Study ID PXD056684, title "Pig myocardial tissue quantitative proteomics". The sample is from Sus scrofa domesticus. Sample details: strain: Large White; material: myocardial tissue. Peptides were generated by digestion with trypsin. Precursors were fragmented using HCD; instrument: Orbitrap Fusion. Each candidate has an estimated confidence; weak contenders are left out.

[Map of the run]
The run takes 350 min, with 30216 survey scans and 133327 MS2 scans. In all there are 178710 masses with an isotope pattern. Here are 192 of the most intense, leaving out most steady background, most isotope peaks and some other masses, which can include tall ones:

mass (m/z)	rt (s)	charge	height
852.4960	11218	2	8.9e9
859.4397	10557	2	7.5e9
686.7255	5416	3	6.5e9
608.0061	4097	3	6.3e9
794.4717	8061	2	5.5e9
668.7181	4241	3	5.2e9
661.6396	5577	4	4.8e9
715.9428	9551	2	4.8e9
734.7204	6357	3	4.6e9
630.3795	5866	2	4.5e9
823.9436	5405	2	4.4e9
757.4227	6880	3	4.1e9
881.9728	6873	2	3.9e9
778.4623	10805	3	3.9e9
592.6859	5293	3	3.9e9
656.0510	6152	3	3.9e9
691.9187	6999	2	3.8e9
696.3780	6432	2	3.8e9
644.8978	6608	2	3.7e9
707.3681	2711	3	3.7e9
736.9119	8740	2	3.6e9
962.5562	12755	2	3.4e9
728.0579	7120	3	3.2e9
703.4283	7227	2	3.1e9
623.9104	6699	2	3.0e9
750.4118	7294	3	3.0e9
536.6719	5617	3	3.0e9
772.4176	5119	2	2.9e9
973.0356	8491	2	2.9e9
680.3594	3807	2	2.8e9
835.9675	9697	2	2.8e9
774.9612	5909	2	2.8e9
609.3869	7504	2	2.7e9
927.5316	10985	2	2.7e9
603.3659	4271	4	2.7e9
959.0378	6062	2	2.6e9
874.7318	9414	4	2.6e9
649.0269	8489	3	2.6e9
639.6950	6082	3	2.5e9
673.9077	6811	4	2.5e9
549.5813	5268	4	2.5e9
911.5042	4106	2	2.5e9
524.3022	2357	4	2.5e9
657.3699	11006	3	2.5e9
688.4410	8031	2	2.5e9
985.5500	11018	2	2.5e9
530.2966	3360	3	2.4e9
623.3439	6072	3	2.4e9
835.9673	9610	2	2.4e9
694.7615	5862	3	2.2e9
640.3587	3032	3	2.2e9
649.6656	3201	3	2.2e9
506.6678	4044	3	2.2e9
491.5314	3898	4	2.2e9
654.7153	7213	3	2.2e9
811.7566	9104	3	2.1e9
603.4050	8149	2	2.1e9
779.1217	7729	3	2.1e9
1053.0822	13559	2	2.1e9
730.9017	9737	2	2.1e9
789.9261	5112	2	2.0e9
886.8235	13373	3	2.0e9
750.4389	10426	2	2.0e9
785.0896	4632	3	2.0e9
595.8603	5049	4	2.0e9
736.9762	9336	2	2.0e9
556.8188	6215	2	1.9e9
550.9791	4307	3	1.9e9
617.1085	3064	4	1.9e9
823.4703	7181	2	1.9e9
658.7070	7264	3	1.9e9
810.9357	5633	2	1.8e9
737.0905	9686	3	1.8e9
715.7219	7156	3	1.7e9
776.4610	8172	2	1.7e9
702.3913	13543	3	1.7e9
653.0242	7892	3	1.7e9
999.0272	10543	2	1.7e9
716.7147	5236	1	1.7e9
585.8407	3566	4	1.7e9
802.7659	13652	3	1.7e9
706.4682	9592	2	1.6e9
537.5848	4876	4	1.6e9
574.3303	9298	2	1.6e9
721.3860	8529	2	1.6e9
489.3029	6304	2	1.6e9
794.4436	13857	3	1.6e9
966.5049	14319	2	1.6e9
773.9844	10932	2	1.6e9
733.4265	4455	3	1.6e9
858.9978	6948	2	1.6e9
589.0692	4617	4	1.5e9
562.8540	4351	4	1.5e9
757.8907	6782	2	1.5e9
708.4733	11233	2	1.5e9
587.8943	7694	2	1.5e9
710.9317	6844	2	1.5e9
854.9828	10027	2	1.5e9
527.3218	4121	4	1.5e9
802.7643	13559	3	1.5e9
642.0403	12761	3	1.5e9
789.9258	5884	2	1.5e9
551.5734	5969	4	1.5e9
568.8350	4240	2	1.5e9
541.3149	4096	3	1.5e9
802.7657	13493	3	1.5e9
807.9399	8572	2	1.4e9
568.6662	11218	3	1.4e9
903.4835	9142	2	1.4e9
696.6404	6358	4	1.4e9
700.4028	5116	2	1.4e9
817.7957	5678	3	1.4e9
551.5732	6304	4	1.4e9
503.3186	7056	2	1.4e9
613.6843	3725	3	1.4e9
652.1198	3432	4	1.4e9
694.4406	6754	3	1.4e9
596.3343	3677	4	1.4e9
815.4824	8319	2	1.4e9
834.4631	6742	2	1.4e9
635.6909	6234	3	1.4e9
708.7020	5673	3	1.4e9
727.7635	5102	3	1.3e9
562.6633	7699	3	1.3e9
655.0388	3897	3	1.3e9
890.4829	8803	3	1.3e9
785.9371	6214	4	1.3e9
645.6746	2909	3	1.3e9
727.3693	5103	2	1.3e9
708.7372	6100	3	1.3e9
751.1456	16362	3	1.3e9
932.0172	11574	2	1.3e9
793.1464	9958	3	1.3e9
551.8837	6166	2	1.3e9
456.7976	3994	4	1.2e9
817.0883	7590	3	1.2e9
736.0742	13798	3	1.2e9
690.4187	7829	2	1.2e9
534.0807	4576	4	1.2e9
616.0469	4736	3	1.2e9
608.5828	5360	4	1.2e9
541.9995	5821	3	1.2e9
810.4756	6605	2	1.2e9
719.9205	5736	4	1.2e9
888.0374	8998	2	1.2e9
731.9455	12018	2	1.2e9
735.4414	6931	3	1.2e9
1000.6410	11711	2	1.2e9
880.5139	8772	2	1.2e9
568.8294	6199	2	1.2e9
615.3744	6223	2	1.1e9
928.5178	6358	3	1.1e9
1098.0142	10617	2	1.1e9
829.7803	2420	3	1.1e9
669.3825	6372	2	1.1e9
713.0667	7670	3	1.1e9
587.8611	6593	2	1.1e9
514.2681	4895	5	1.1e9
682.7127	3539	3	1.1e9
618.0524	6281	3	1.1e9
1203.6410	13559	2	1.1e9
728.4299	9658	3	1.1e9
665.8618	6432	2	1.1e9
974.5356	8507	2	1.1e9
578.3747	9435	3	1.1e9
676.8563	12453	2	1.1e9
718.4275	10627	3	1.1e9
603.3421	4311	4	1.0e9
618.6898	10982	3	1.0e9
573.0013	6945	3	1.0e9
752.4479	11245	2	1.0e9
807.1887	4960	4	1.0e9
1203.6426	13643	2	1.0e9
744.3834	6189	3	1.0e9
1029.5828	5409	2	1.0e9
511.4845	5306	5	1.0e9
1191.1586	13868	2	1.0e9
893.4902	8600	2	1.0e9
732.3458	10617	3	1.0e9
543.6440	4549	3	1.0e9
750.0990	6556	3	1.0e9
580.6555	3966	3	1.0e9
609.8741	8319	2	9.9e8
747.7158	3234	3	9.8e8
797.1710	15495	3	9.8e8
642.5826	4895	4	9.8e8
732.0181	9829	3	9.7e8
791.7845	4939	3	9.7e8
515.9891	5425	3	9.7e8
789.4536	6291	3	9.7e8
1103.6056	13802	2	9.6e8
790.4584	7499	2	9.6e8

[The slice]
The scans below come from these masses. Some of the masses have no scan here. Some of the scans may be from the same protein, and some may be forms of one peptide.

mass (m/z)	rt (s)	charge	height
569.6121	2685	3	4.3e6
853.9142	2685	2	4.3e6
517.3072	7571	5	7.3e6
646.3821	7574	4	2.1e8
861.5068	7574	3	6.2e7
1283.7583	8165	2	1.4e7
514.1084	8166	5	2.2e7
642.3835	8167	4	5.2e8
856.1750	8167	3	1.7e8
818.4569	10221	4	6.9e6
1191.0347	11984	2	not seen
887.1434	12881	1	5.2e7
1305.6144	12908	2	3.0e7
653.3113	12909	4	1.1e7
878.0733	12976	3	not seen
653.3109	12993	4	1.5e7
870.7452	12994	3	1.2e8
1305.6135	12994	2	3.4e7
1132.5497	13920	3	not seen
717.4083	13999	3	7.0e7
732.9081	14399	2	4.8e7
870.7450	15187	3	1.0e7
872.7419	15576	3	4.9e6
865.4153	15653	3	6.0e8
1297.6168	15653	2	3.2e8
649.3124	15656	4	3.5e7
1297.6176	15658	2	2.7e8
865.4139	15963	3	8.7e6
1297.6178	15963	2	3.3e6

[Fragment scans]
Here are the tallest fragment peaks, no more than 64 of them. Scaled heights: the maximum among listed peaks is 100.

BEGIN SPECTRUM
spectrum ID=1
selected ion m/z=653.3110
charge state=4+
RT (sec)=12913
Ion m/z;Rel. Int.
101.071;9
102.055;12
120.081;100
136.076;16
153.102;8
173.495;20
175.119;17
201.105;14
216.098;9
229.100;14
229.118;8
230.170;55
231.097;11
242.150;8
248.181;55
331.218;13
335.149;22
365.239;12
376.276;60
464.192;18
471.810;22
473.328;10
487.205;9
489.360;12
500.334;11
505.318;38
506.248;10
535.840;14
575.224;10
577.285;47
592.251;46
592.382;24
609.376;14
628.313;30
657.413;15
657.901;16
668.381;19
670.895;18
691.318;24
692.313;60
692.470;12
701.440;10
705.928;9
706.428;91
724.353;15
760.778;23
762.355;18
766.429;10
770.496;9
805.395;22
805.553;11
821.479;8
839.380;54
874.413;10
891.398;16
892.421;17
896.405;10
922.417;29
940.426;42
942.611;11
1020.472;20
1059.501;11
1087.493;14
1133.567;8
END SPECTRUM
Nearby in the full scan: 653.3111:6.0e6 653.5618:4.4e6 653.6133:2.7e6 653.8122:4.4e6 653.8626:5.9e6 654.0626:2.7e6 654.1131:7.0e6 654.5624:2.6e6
Peptide call: [+229.1629]-M[+15.9949]EADLSQLQTEVEEAVQEC[+57.0215]R
Chance of being right: 0.99
Other candidates: none
Ion assignments: {"101.071": "Imm-Q", "102.055": "Imm-E", "175.119": "y1", "230.170": "intact tag", "335.149": "y2", "464.192": "y3", "487.205": "internal-EVEE", "506.248": "b2", "575.224": "y4-NH3", "577.285": "b3", "592.251": "y4", "628.313": "b4-CH4SO", "691.318": "y5", "692.313": "b4", "762.355": "y6", "805.395": "b5", "874.413": "b6-H2O", "891.398": "y7", "892.421": "b6", "1133.567": "b8"}

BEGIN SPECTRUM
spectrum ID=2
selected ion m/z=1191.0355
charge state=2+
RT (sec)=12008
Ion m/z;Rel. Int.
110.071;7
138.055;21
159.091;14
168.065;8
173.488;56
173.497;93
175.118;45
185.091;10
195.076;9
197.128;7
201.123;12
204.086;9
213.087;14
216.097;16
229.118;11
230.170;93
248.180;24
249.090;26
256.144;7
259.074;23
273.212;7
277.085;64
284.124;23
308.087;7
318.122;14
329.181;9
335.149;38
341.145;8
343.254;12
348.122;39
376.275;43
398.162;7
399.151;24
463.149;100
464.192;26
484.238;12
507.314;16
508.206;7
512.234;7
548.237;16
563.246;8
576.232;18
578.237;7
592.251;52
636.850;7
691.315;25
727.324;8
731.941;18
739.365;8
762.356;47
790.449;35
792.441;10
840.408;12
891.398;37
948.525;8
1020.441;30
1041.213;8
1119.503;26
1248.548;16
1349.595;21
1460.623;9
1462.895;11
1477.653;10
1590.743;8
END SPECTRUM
Relative to scan 1, the neutral mass is about 229.16 Da lighter. Shared peaks include that scan's y1, y2, y3, y4, y5, y6 and y7. Moved by the same mass: that scan's b2 to 277.085, b3 to 348.122, b4 to 463.149, b5 to 576.232.
Peptide call: M[+15.9949]EADLSQLQTEVEEAVQEC[+57.0215]R
Chance of being right: 0.99
Other candidates: none
Ion assignments: {"175.118": "y1", "201.123": "internal-LS", "213.087": "b2-CH4SO", "216.097": "internal-SQ", "229.118": "internal-DL", "249.090": "a2", "259.074": "b2-H2O", "277.085": "b2", "284.124": "b3-CH4SO", "318.122": "y2-NH3", "329.181": "internal-LSQ", "335.149": "y2", "348.122": "b3", "399.151": "b4-CH4SO", "463.149": "b4", "464.192": "y3", "512.234": "b5-CH4SO", "548.237": "a5", "576.232": "b5", "592.251": "y4", "691.315": "y5", "727.324": "b7-CH4SO", "762.356": "y6", "840.408": "b8-CH4SO", "891.398": "y7", "1020.441": "y8", "1119.503": "y9", "1248.548": "y10", "1349.595": "y11", "1460.623": "y12-NH3", "1477.653": "y12", "1590.743": "y13"}

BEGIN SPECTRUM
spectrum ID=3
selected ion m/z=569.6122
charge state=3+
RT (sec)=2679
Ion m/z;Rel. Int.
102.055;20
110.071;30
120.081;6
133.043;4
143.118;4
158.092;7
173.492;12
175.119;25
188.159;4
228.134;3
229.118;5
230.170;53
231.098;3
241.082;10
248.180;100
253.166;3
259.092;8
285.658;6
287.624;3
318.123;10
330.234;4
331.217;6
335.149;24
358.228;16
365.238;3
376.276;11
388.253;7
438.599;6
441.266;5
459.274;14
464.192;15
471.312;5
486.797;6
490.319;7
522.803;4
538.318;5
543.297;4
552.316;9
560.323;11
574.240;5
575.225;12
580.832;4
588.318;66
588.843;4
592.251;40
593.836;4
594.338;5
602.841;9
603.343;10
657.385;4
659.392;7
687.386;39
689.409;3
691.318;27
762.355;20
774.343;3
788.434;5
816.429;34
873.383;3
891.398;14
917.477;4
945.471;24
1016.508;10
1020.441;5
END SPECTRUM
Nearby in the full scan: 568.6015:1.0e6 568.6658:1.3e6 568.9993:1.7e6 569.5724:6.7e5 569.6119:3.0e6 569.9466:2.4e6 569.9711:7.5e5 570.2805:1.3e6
Against scan 2, the neutral mass is about 674.24 Da lighter. Recurring here: scan 2's y1, y2, y3, y4, y5, y6, y7 and y8.
Peptide call: [+229.1629]-QTEVEEAVQEC[+57.0215]R
Chance of being right: 0.99
Other candidates: none
Ion assignments: {"102.055": "Imm-E", "133.043": "Imm-C(cam)", "158.092": "y1-NH3", "175.119": "y1", "228.134": "internal-VQ", "229.118": "internal-EV", "230.170": "intact tag", "231.098": "internal-TE", "241.082": "internal-EE-H2O", "259.092": "internal-EE", "287.624": "y4-H2O^2", "318.123": "y2-NH3", "330.234": "a1", "335.149": "y2", "358.228": "b1", "441.266": "b2-H2O", "459.274": "b2", "464.192": "y3", "560.323": "a3", "574.240": "y4-H2O", "575.225": "y4-NH3", "588.318": "b3", "592.251": "y4", "659.392": "a4", "687.386": "b4", "691.318": "y5", "762.355": "y6", "788.434": "a5", "816.429": "b5", "873.383": "y7-H2O", "891.398": "y7", "917.477": "a6", "945.471": "b6", "1016.508": "b7", "1020.441": "y8"}

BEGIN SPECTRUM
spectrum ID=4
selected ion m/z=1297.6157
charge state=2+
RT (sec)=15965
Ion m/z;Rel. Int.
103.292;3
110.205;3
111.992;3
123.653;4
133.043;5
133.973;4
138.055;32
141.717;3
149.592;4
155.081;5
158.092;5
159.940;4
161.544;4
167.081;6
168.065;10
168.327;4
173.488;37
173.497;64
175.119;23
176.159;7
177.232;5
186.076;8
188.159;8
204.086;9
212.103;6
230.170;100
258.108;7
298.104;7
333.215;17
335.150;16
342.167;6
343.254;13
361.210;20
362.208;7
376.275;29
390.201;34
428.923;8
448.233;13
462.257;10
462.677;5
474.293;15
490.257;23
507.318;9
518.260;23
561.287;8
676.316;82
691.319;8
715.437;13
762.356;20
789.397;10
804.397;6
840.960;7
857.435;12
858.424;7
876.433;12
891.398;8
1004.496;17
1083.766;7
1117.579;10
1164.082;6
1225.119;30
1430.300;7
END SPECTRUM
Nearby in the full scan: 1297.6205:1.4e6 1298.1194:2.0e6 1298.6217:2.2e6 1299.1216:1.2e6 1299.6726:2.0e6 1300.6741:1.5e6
Relative to scan 1, this peptide measures about 16.00 Da lighter. Recurring here: scan 1's y1, y2, y5, y6 and y7. Shifted by that mass: scan 1's b2 to 490.257, b3 to 561.287, b4 to 676.316, b5 to 789.397, b6 to 876.433.
Peptide call: [+229.1629]-MEADLSQLQTEVEEAVQEC[+57.0215]R
Chance of being right: 0.99
Other candidates: none
Ion assignments: {"133.043": "Imm-C(cam)", "158.092": "y1-NH3", "175.119": "y1", "230.170": "intact tag", "333.215": "a1", "335.150": "y2", "361.210": "b1", "462.257": "a2", "490.257": "b2", "561.287": "b3", "676.316": "b4", "691.319": "y5", "762.356": "y6", "789.397": "b5", "858.424": "b6-H2O", "876.433": "b6", "891.398": "y7", "1004.496": "b7", "1117.579": "b8"}

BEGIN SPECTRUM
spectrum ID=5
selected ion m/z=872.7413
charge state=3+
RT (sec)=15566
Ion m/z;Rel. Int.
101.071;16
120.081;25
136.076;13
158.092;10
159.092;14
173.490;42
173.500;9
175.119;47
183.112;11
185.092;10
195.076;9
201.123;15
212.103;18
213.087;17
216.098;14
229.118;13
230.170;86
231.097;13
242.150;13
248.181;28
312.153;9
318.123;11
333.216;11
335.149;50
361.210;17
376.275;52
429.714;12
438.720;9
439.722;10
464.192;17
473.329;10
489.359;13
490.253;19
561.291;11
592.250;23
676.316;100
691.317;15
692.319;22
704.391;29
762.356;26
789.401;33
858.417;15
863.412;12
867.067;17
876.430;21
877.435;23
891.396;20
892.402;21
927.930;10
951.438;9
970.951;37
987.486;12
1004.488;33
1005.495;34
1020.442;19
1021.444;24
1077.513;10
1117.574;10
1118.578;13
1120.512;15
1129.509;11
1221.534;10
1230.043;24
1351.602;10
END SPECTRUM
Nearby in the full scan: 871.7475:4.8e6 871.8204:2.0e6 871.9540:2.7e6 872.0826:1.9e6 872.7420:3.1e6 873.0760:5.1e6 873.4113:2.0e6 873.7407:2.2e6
Compared with scan 4, the neutral mass is about 21.99 Da heavier. Recurring here: scan 4's b6, b7, b8, y1, y2, y5, y6 and y7.
Peptide call: [+229.1629]-MEADLSQLQTEVEEAVQEC[+57.0215]R with a sodium ion in place of a proton (+21.982 Da); the site is not settled
Chance of being right: 0.90
Other candidates: none
Ion assignments: {"101.071": "Imm-Q", "158.092": "y1-NH3", "175.119": "y1", "183.112": "internal-LS-H2O", "201.123": "internal-LS", "216.098": "internal-SQ", "229.118": "internal-DL", "230.170": "intact tag", "242.150": "internal-QL", "318.123": "y2-NH3", "333.216": "a1", "335.149": "y2", "361.210": "b1", "464.192": "y3", "490.253": "b2", "561.291": "b3", "592.250": "y4", "676.316": "b4", "691.317": "y5", "762.356": "y6", "789.401": "b5", "858.417": "b6-H2O", "867.067": "precursor-NH3^3", "876.430": "b6", "877.435": "b6 M+1", "891.396": "y7", "892.402": "y7 M+1", "970.951": "y16^2", "1004.488": "b7", "1005.495": "b7 M+1", "1020.442": "y8", "1117.574": "b8", "1118.578": "b8 M+1"}

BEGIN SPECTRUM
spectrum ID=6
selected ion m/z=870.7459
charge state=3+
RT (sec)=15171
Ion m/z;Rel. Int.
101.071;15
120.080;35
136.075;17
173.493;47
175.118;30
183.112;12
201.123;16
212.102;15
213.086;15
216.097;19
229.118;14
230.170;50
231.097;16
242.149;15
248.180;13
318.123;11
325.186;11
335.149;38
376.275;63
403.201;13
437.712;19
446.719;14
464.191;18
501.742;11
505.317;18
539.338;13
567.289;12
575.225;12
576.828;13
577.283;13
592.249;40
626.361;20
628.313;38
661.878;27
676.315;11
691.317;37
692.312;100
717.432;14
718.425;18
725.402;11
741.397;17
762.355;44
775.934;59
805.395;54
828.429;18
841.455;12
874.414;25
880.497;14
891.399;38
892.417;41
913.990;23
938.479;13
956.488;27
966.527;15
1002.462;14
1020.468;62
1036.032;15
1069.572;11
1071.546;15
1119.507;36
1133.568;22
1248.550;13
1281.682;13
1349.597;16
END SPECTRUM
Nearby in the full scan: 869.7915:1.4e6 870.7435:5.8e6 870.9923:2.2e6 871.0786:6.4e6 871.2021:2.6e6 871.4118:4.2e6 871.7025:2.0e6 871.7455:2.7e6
The same neutral mass as scan 1, in a different charge state, but 38 min later. Shared peaks include scan 1's b8, y1, y2, y3, y4, y5, y6 and y7.
Peptide call: [+229.1629]-M[+15.9949]EADLSQLQTEVEEAVQEC[+57.0215]R
Chance of being right: 0.99
Other candidates: none
Ion assignments: {"101.071": "Imm-Q", "175.118": "y1", "183.112": "internal-LS-H2O", "201.123": "internal-LS", "213.086": "internal-TE-H2O", "216.097": "internal-SQ", "229.118": "internal-DL", "230.170": "intact tag", "231.097": "internal-TE", "242.149": "internal-QL", "318.123": "y2-NH3", "335.149": "y2", "464.191": "y3", "575.225": "y4-NH3", "577.283": "b3", "592.249": "y4", "628.313": "b4-CH4SO", "691.317": "y5", "692.312": "b4", "741.397": "b5-CH4SO", "762.355": "y6", "805.395": "b5", "828.429": "b6-CH4SO", "874.414": "b6-H2O", "891.399": "y7", "956.488": "b7-CH4SO", "1069.572": "b8-CH4SO", "1119.507": "y9", "1133.568": "b8", "1248.550": "y10", "1349.597": "y11"}

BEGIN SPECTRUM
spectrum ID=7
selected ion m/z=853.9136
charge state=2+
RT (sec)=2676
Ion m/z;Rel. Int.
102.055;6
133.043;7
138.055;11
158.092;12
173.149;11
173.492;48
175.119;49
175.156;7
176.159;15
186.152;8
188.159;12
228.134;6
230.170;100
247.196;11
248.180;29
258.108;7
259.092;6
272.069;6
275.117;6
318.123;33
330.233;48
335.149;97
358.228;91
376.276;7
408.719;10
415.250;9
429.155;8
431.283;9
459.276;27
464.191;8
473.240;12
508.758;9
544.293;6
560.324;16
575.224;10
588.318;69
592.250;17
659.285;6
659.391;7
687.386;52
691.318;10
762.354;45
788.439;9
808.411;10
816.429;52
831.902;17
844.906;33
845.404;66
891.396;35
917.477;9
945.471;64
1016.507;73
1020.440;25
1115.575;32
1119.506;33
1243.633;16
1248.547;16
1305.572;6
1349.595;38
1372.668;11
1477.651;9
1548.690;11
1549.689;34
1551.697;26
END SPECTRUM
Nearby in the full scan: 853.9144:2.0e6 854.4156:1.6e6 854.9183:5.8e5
The same neutral mass as scan 3, at another charge and at about the same time. The peaks in common include that scan's y1, y2, y3, y4, y5, y6, y7 and y8.
Peptide call: [+229.1629]-QTEVEEAVQEC[+57.0215]R
Chance of being right: 0.99
Other candidates: none
Ion assignments: {"102.055": "Imm-E", "133.043": "Imm-C(cam)", "158.092": "y1-NH3", "175.119": "y1", "228.134": "internal-VQ", "230.170": "intact tag", "258.108": "internal-QE", "259.092": "internal-EE", "318.123": "y2-NH3", "330.233": "a1", "335.149": "y2", "358.228": "b1", "431.283": "a2", "459.276": "b2", "464.191": "y3", "560.324": "a3", "575.224": "y4-NH3", "588.318": "b3", "592.250": "y4", "659.391": "a4", "687.386": "b4", "691.318": "y5", "762.354": "y6", "788.439": "a5", "816.429": "b5", "844.906": "precursor-H2O^2", "845.404": "precursor-NH3^2", "891.396": "y7", "917.477": "a6", "945.471": "b6", "1016.507": "b7", "1020.440": "y8", "1115.575": "b8", "1119.506": "y9", "1243.633": "b9", "1248.547": "y10", "1349.595": "y11", "1372.668": "b10"}

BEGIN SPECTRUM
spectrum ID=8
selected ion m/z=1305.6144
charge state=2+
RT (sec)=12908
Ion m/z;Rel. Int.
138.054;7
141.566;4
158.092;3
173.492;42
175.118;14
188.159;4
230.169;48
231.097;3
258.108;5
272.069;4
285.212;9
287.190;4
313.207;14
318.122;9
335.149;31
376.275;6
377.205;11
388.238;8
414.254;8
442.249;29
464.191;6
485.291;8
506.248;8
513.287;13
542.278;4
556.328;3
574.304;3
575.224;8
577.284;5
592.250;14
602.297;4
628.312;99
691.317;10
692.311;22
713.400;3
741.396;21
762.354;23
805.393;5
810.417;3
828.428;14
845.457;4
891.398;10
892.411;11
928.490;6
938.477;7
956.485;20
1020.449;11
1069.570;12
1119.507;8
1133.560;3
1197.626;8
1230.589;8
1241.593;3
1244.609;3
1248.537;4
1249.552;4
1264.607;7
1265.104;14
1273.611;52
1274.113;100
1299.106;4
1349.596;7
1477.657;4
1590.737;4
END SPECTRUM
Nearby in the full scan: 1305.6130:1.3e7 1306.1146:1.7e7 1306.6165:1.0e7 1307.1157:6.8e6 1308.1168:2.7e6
The same neutral mass as scan 1, at another charge and at about the same time. The peaks in common include that scan's b8, y1, y2, y3, y4, y5, y6 and y7.
Peptide call: [+229.1629]-M[+15.9949]EADLSQLQTEVEEAVQEC[+57.0215]R
Chance of being right: 0.99
Other candidates: none
Ion assignments: {"158.092": "y1-NH3", "175.118": "y1", "230.169": "intact tag", "318.122": "y2-NH3", "335.149": "y2", "377.205": "b1", "442.249": "b2-CH4SO", "464.191": "y3", "506.248": "b2", "513.287": "b3-CH4SO", "575.224": "y4-NH3", "577.284": "b3", "592.250": "y4", "628.312": "b4-CH4SO", "691.317": "y5", "692.311": "b4", "741.396": "b5-CH4SO", "762.354": "y6", "805.393": "b5", "828.428": "b6-CH4SO", "891.398": "y7", "956.485": "b7-CH4SO", "1069.570": "b8-CH4SO", "1119.507": "y9", "1133.560": "b8", "1197.626": "b9-CH4SO", "1244.609": "b9-NH3", "1273.611": "precursor-CH4SO^2", "1274.113": "precursor-CH4SO^2 M+1", "1349.596": "y11", "1477.657": "y12", "1590.737": "y13"}

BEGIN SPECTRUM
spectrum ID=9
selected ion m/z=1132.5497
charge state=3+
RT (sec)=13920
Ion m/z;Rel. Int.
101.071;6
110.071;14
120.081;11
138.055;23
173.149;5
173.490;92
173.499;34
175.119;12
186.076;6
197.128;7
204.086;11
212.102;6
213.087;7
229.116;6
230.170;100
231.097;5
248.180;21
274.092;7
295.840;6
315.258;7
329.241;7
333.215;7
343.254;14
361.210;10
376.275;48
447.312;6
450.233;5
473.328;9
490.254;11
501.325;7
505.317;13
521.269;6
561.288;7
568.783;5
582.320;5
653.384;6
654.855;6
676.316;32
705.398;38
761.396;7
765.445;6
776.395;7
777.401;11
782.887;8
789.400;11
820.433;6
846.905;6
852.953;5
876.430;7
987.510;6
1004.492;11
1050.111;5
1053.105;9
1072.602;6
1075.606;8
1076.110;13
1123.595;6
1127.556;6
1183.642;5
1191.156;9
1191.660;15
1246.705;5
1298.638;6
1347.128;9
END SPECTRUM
Against scan 4, this peptide measures about 801.41 Da heavier. Recurring here: that scan's b1, b2, b3, b4, b5, b6 and b7.
Peptide call: [+229.1629]-MEADLSQLQTEVEEAVQEC[+57.0215]RN[+0.9840]AEEK[+229.1629]
Chance of being right: 0.98
Other candidates: none
Ion assignments: {"101.071": "Imm-Q", "230.170": "intact tag", "333.215": "a1", "361.210": "b1", "376.275": "y1", "490.254": "b2", "505.317": "y2", "561.288": "b3", "568.783": "y7^2", "676.316": "b4", "705.398": "y4", "789.400": "b5", "846.905": "y12^2", "876.430": "b6", "1004.492": "b7"}

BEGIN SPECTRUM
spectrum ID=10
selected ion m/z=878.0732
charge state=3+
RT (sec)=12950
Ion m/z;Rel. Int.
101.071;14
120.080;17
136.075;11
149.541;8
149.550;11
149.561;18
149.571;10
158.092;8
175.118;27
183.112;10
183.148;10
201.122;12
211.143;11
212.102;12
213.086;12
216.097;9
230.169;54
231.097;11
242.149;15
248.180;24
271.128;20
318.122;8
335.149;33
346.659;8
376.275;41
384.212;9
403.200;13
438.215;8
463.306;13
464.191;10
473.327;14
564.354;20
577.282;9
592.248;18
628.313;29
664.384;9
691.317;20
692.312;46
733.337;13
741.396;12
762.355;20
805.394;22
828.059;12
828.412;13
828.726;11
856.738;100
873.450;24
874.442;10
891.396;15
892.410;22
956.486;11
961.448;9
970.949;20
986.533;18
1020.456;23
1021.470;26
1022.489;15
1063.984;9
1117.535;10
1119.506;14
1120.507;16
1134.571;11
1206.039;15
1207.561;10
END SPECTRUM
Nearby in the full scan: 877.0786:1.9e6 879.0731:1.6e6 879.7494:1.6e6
Against scan 5, this peptide measures about 16.00 Da heavier. Recurring here: scan 5's y1, y2, y3, y4, y5, y6, y7 and y16^2. Moved by the same mass: that scan's b3 to 577.282, b4 to 692.312, b5 to 805.394.
Peptide call: [+229.1629]-M[+15.9949]EADLSQLQTEVEEAVQEC[+57.0215]R with a sodium ion in place of a proton (+21.982 Da); the site is not settled
Chance of being right: 0.90
Other candidates: none
Ion assignments: {"101.071": "Imm-Q", "158.092": "y1-NH3", "175.118": "y1", "230.169": "intact tag", "318.122": "y2-NH3", "335.149": "y2", "464.191": "y3", "577.282": "b3", "592.248": "y4", "628.313": "b4-CH4SO", "691.317": "y5", "692.312": "b4", "741.396": "b5-CH4SO", "762.355": "y6", "805.394": "b5", "856.738": "precursor-CH4SO^3", "891.396": "y7", "956.486": "b7-CH4SO", "970.949": "y16^2", "1063.984": "y18^2", "1119.506": "y9", "1120.507": "y9 M+1"}

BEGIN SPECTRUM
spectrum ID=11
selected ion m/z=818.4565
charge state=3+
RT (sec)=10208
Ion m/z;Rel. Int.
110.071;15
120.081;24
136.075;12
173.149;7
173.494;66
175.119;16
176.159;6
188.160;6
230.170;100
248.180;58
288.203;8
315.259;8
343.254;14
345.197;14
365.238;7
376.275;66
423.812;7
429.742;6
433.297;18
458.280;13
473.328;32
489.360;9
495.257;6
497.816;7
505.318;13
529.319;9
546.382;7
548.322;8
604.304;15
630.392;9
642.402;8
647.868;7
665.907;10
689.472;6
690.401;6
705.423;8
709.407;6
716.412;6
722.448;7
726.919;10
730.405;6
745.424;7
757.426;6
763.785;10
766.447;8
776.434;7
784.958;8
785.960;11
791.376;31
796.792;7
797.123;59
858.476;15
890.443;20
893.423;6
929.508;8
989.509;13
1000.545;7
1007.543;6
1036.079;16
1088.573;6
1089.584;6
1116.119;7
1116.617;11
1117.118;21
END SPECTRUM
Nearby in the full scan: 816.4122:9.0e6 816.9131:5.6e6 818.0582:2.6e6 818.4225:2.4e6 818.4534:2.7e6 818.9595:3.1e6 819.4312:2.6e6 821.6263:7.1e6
Peptide call: [+229.1629]-K[+100.0160]AITDAAMM[+15.9949]AEELK[+229.1629]K[+229.1629]
Chance of being right: 0.20
Other candidates: [+229.1629]-K[+100.0160]AITDAAM[+15.9949]MAEELK[+229.1629]K[+229.1629] (0.20)
Ion assignments for the first candidate: {"230.170": "intact tag", "376.275": "y1", "423.812": "y3^2", "429.742": "b5^2", "458.280": "b1", "529.319": "b2", "642.402": "b3", "797.123": "precursor-CH4SO^3", "858.476": "b5", "929.508": "b6", "1000.545": "b7"}

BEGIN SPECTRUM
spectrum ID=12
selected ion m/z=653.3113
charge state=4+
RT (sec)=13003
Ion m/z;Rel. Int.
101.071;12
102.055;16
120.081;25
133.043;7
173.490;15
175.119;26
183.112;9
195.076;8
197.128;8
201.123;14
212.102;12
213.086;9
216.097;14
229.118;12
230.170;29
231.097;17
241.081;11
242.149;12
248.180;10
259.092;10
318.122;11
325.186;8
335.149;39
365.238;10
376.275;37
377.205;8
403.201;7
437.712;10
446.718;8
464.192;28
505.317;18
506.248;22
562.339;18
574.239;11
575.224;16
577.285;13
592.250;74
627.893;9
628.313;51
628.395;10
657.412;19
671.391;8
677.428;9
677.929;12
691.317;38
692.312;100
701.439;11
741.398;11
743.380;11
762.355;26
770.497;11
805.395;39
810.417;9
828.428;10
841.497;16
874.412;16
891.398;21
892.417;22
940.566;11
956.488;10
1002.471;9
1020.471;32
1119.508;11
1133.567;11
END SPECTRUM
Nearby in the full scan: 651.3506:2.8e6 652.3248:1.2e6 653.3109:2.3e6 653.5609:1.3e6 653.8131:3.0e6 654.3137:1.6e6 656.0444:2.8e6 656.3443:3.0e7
Same neutral mass as scan 6, in a different charge state, but 36 min earlier. The peaks in common include scan 6's y1, y2, y3, y4, y5, y6, y7 and y9.
Peptide call: [+229.1629]-M[+15.9949]EADLSQLQTEVEEAVQEC[+57.0215]R
Chance of being right: 0.99
Other candidates: none
Ion assignments: {"101.071": "Imm-Q", "102.055": "Imm-E", "133.043": "Imm-C(cam)", "175.119": "y1", "183.112": "internal-LS-H2O", "201.123": "internal-LS", "213.086": "internal-TE-H2O", "216.097": "internal-SQ", "229.118": "internal-DL", "230.170": "intact tag", "231.097": "internal-TE", "241.081": "internal-EE-H2O", "242.149": "internal-QL", "259.092": "internal-EE", "318.122": "y2-NH3", "335.149": "y2", "377.205": "b1", "464.192": "y3", "506.248": "b2", "574.239": "y4-H2O", "575.224": "y4-NH3", "577.285": "b3", "592.250": "y4", "628.313": "b4-CH4SO", "691.317": "y5", "692.312": "b4", "741.398": "b5-CH4SO", "762.355": "y6", "805.395": "b5", "828.428": "b6-CH4SO", "874.412": "b6-H2O", "891.398": "y7", "956.488": "b7-CH4SO", "1002.471": "b7-H2O", "1119.508": "y9", "1133.567": "b8"}

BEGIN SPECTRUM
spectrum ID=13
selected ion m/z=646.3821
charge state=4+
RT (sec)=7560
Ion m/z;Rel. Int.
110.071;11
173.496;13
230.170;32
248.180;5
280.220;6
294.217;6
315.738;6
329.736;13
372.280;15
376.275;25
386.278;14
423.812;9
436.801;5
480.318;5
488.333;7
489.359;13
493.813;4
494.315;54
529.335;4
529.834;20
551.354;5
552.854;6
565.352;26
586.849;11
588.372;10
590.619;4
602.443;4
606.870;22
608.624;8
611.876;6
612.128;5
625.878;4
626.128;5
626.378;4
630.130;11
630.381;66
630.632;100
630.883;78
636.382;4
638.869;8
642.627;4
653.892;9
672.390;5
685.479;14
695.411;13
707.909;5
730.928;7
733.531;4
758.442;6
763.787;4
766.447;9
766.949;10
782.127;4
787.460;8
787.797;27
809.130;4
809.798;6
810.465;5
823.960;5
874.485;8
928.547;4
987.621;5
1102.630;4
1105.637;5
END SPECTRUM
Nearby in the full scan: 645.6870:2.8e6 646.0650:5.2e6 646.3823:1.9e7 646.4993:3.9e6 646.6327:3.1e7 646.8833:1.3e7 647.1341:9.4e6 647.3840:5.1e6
Peptide call: [+229.1629]-K[+229.1629]AITDAAM[+15.9949]MAEELK[+229.1629]K[+229.1629]
Chance of being right: 0.95
Other candidates: none
Ion assignments: {"230.170": "intact tag", "294.217": "b1^2", "329.736": "b2^2", "376.275": "y1", "386.278": "b3^2", "423.812": "y3^2", "436.801": "b4^2", "488.333": "y4^2", "494.315": "b5^2", "529.834": "b6^2", "552.854": "y5^2", "565.352": "b7^2", "588.372": "y6^2", "630.381": "precursor-CH4SO^4", "630.632": "precursor-CH4SO^4 M+1", "630.883": "precursor-CH4SO^4 M+2", "638.869": "b8^2", "653.892": "y7^2", "733.531": "y2", "987.621": "b5"}

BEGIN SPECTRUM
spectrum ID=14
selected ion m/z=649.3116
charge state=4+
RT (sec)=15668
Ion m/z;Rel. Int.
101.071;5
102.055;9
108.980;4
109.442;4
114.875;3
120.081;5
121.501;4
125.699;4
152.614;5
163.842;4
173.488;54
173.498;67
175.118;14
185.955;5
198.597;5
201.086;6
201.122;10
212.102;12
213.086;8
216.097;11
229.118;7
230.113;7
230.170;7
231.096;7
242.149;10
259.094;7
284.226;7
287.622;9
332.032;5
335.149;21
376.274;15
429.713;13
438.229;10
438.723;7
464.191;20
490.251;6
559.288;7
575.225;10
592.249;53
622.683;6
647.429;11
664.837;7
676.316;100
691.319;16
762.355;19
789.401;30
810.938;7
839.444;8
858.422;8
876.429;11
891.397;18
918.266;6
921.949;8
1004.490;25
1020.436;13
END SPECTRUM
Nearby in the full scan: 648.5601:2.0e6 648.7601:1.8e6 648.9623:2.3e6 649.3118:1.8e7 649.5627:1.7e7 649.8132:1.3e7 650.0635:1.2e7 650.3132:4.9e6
Same neutral mass as scan 4, in a different charge state, but 5 min earlier. Recurring here: that scan's b5, b6, b7, y1, y2, y5, y6 and y7.
Peptide call: [+229.1629]-MEADLSQLQTEVEEAVQEC[+57.0215]R
Chance of being right: 0.99
Other candidates: none
Ion assignments: {"101.071": "Imm-Q", "102.055": "Imm-E", "175.118": "y1", "201.086": "internal-EA", "201.122": "internal-LS", "212.102": "internal-QT-H2O", "213.086": "internal-TE-H2O", "216.097": "internal-SQ", "229.118": "internal-DL", "230.113": "internal-QT", "230.170": "intact tag", "231.096": "internal-TE", "242.149": "internal-QL", "259.094": "internal-EE", "287.622": "y4-H2O^2", "335.149": "y2", "464.191": "y3", "490.251": "b2", "575.225": "y4-NH3", "592.249": "y4", "676.316": "b4", "691.319": "y5", "762.355": "y6", "789.401": "b5", "858.422": "b6-H2O", "876.429": "b6", "891.397": "y7", "1004.490": "b7", "1020.436": "y8"}

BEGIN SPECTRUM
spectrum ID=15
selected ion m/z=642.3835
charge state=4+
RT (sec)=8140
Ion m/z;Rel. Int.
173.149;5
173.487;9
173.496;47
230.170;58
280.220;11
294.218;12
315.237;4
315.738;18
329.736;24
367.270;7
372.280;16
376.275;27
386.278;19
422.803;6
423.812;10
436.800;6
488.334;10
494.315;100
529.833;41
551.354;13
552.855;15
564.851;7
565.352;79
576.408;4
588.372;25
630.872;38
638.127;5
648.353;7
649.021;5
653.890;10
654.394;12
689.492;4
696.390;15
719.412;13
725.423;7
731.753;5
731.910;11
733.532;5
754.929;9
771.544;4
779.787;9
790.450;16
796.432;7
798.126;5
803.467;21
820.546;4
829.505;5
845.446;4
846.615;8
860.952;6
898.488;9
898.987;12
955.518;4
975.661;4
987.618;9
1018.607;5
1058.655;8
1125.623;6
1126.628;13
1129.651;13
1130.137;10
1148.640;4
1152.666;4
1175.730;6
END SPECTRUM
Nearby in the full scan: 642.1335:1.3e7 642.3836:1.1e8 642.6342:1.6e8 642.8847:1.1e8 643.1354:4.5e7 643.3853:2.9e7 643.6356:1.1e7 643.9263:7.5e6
Against scan 13, the neutral mass is about 15.99 Da lighter. Shared peaks include scan 13's b7^2, y1, y2, y3^2, y4^2, y5^2, y6^2 and y7^2. Moved by the same mass, divided by the ion's charge: scan 13's b8^2 to 630.872.
Peptide call: [+229.1629]-K[+229.1629]AITDAAMMAEELK[+229.1629]K[+229.1629]
Chance of being right: 0.99
Other candidates: none
Ion assignments: {"230.170": "intact tag", "294.218": "b1^2", "329.736": "b2^2", "367.270": "y2^2", "376.275": "y1", "386.278": "b3^2", "423.812": "y3^2", "436.800": "b4^2", "488.334": "y4^2", "494.315": "b5^2", "529.833": "b6^2", "552.855": "y5^2", "565.352": "b7^2", "588.372": "y6^2", "630.872": "b8^2", "638.127": "precursor-NH3^4", "653.890": "y7^2", "654.394": "y7^2 M+1", "696.390": "b9^2", "719.412": "y8^2", "731.910": "b10^2", "733.532": "y2", "754.929": "y9^2", "771.544": "b3", "790.450": "y10^2", "796.432": "b11^2", "846.615": "y3", "860.952": "b12^2", "898.488": "y12^2", "898.987": "y12^2 M+1", "975.661": "y4", "987.618": "b5", "1058.655": "b6", "1175.730": "y6"}

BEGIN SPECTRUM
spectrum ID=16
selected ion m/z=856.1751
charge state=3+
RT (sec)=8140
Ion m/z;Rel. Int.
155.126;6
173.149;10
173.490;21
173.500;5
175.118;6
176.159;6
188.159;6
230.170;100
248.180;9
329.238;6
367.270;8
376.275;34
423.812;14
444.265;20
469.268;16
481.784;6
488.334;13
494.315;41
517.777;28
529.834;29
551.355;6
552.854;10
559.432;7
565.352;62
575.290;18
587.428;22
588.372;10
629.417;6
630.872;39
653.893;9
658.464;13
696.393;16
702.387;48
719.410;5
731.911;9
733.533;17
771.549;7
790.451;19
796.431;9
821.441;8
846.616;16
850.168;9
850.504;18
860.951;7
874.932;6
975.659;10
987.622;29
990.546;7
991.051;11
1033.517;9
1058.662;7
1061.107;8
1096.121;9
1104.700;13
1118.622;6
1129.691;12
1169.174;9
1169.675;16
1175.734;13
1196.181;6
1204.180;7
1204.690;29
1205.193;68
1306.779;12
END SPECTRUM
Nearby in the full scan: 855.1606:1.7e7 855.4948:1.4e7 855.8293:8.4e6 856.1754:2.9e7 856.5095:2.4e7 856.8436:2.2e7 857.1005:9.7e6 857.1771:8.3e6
The same neutral mass as scan 15, in a different charge state and at about the same time. Shared peaks include scan 15's y4, y4^2, y5^2, y6, y6^2, y7^2, y8^2 and y10^2.
Peptide call: [+229.1629]-K[+229.1629]AITDAAMMAEELK[+229.1629]K[+229.1629]
Chance of being right: 0.99
Other candidates: none
Ion assignments: {"230.170": "intact tag", "367.270": "y2^2", "376.275": "y1", "423.812": "y3^2", "488.334": "y4^2", "494.315": "b5^2", "529.834": "b6^2", "552.854": "y5^2", "559.432": "a1", "565.352": "b7^2", "587.428": "b1", "588.372": "y6^2", "630.872": "b8^2", "653.893": "y7^2", "658.464": "b2", "696.393": "b9^2", "719.410": "y8^2", "731.911": "b10^2", "733.533": "y2", "771.549": "b3", "790.451": "y10^2", "796.431": "b11^2", "846.616": "y3", "850.168": "precursor-H2O^3", "850.504": "precursor-NH3^3", "860.951": "b12^2", "975.659": "y4", "987.622": "b5", "990.546": "y14^2", "991.051": "y14^2 M+1", "1058.662": "b6", "1096.121": "b14^2", "1104.700": "y5", "1129.691": "b7", "1175.734": "y6", "1306.779": "y7"}

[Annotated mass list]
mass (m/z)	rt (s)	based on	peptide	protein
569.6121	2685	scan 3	[+229.1629]-QTEVEEAVQEC[+57.0215]R	MYH7
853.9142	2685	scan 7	[+229.1629]-QTEVEEAVQEC[+57.0215]R	MYH7
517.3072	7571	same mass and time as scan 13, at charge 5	[+229.1629]-K[+229.1629]AITDAAM[+15.9949]MAEELK[+229.1629]K[+229.1629]	MYH7 (or a close relative)
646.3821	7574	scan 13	[+229.1629]-K[+229.1629]AITDAAM[+15.9949]MAEELK[+229.1629]K[+229.1629]	MYH7 (or a close relative)
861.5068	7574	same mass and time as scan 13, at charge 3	[+229.1629]-K[+229.1629]AITDAAM[+15.9949]MAEELK[+229.1629]K[+229.1629]	MYH7 (or a close relative)
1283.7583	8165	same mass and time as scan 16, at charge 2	[+229.1629]-K[+229.1629]AITDAAMMAEELK[+229.1629]K[+229.1629]	MYH7 (or a close relative)
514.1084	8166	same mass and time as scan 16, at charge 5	[+229.1629]-K[+229.1629]AITDAAMMAEELK[+229.1629]K[+229.1629]	MYH7 (or a close relative)
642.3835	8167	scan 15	[+229.1629]-K[+229.1629]AITDAAMMAEELK[+229.1629]K[+229.1629]	MYH7 (or a close relative)
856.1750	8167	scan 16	[+229.1629]-K[+229.1629]AITDAAMMAEELK[+229.1629]K[+229.1629]	MYH7 (or a close relative)
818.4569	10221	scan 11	[+229.1629]-K[+100.0160]AITDAAMM[+15.9949]AEELK[+229.1629]K[+229.1629] (only a guess)	MYH7 (or a close relative), if the peptide is right
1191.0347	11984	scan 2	M[+15.9949]EADLSQLQTEVEEAVQEC[+57.0215]R	MYH7
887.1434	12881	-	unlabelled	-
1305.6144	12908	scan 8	[+229.1629]-M[+15.9949]EADLSQLQTEVEEAVQEC[+57.0215]R	MYH7
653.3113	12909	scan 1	[+229.1629]-M[+15.9949]EADLSQLQTEVEEAVQEC[+57.0215]R	MYH7
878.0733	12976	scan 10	[+229.1629]-M[+15.9949]EADLSQLQTEVEEAVQEC[+57.0215]R and a sodium ion in place of a proton (+21.982 Da), position not fixed by the fragments	MYH7
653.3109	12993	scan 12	[+229.1629]-M[+15.9949]EADLSQLQTEVEEAVQEC[+57.0215]R	MYH7
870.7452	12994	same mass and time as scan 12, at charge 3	[+229.1629]-M[+15.9949]EADLSQLQTEVEEAVQEC[+57.0215]R	MYH7
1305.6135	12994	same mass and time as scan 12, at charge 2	[+229.1629]-M[+15.9949]EADLSQLQTEVEEAVQEC[+57.0215]R	MYH7
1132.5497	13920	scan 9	[+229.1629]-MEADLSQLQTEVEEAVQEC[+57.0215]RN[+0.9840]AEEK[+229.1629]	MYH7
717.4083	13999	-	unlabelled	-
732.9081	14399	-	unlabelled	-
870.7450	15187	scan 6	[+229.1629]-M[+15.9949]EADLSQLQTEVEEAVQEC[+57.0215]R	MYH7
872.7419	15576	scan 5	[+229.1629]-MEADLSQLQTEVEEAVQEC[+57.0215]R with a sodium ion in place of a proton (+21.982 Da); the site is not settled	MYH7
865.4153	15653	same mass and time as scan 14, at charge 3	[+229.1629]-MEADLSQLQTEVEEAVQEC[+57.0215]R	MYH7
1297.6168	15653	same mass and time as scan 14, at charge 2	[+229.1629]-MEADLSQLQTEVEEAVQEC[+57.0215]R	MYH7
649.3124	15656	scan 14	[+229.1629]-MEADLSQLQTEVEEAVQEC[+57.0215]R	MYH7
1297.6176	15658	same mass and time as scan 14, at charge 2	[+229.1629]-MEADLSQLQTEVEEAVQEC[+57.0215]R	MYH7
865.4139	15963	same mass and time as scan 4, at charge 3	[+229.1629]-MEADLSQLQTEVEEAVQEC[+57.0215]R	MYH7
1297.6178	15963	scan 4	[+229.1629]-MEADLSQLQTEVEEAVQEC[+57.0215]R	MYH7

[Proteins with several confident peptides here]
- Scans 1, 2, 3, 4, 5, 6, 7, 8, 9, 10, 12, 13, 14, 15 and 16: 4 peptides of Myosin-7 (MYH7, P79293). These scans cover residues 1730-1754 and 1757-1771 of its 1935 residues. 1 of the peptides could also come from a close relative. Scan 11 may belong here too.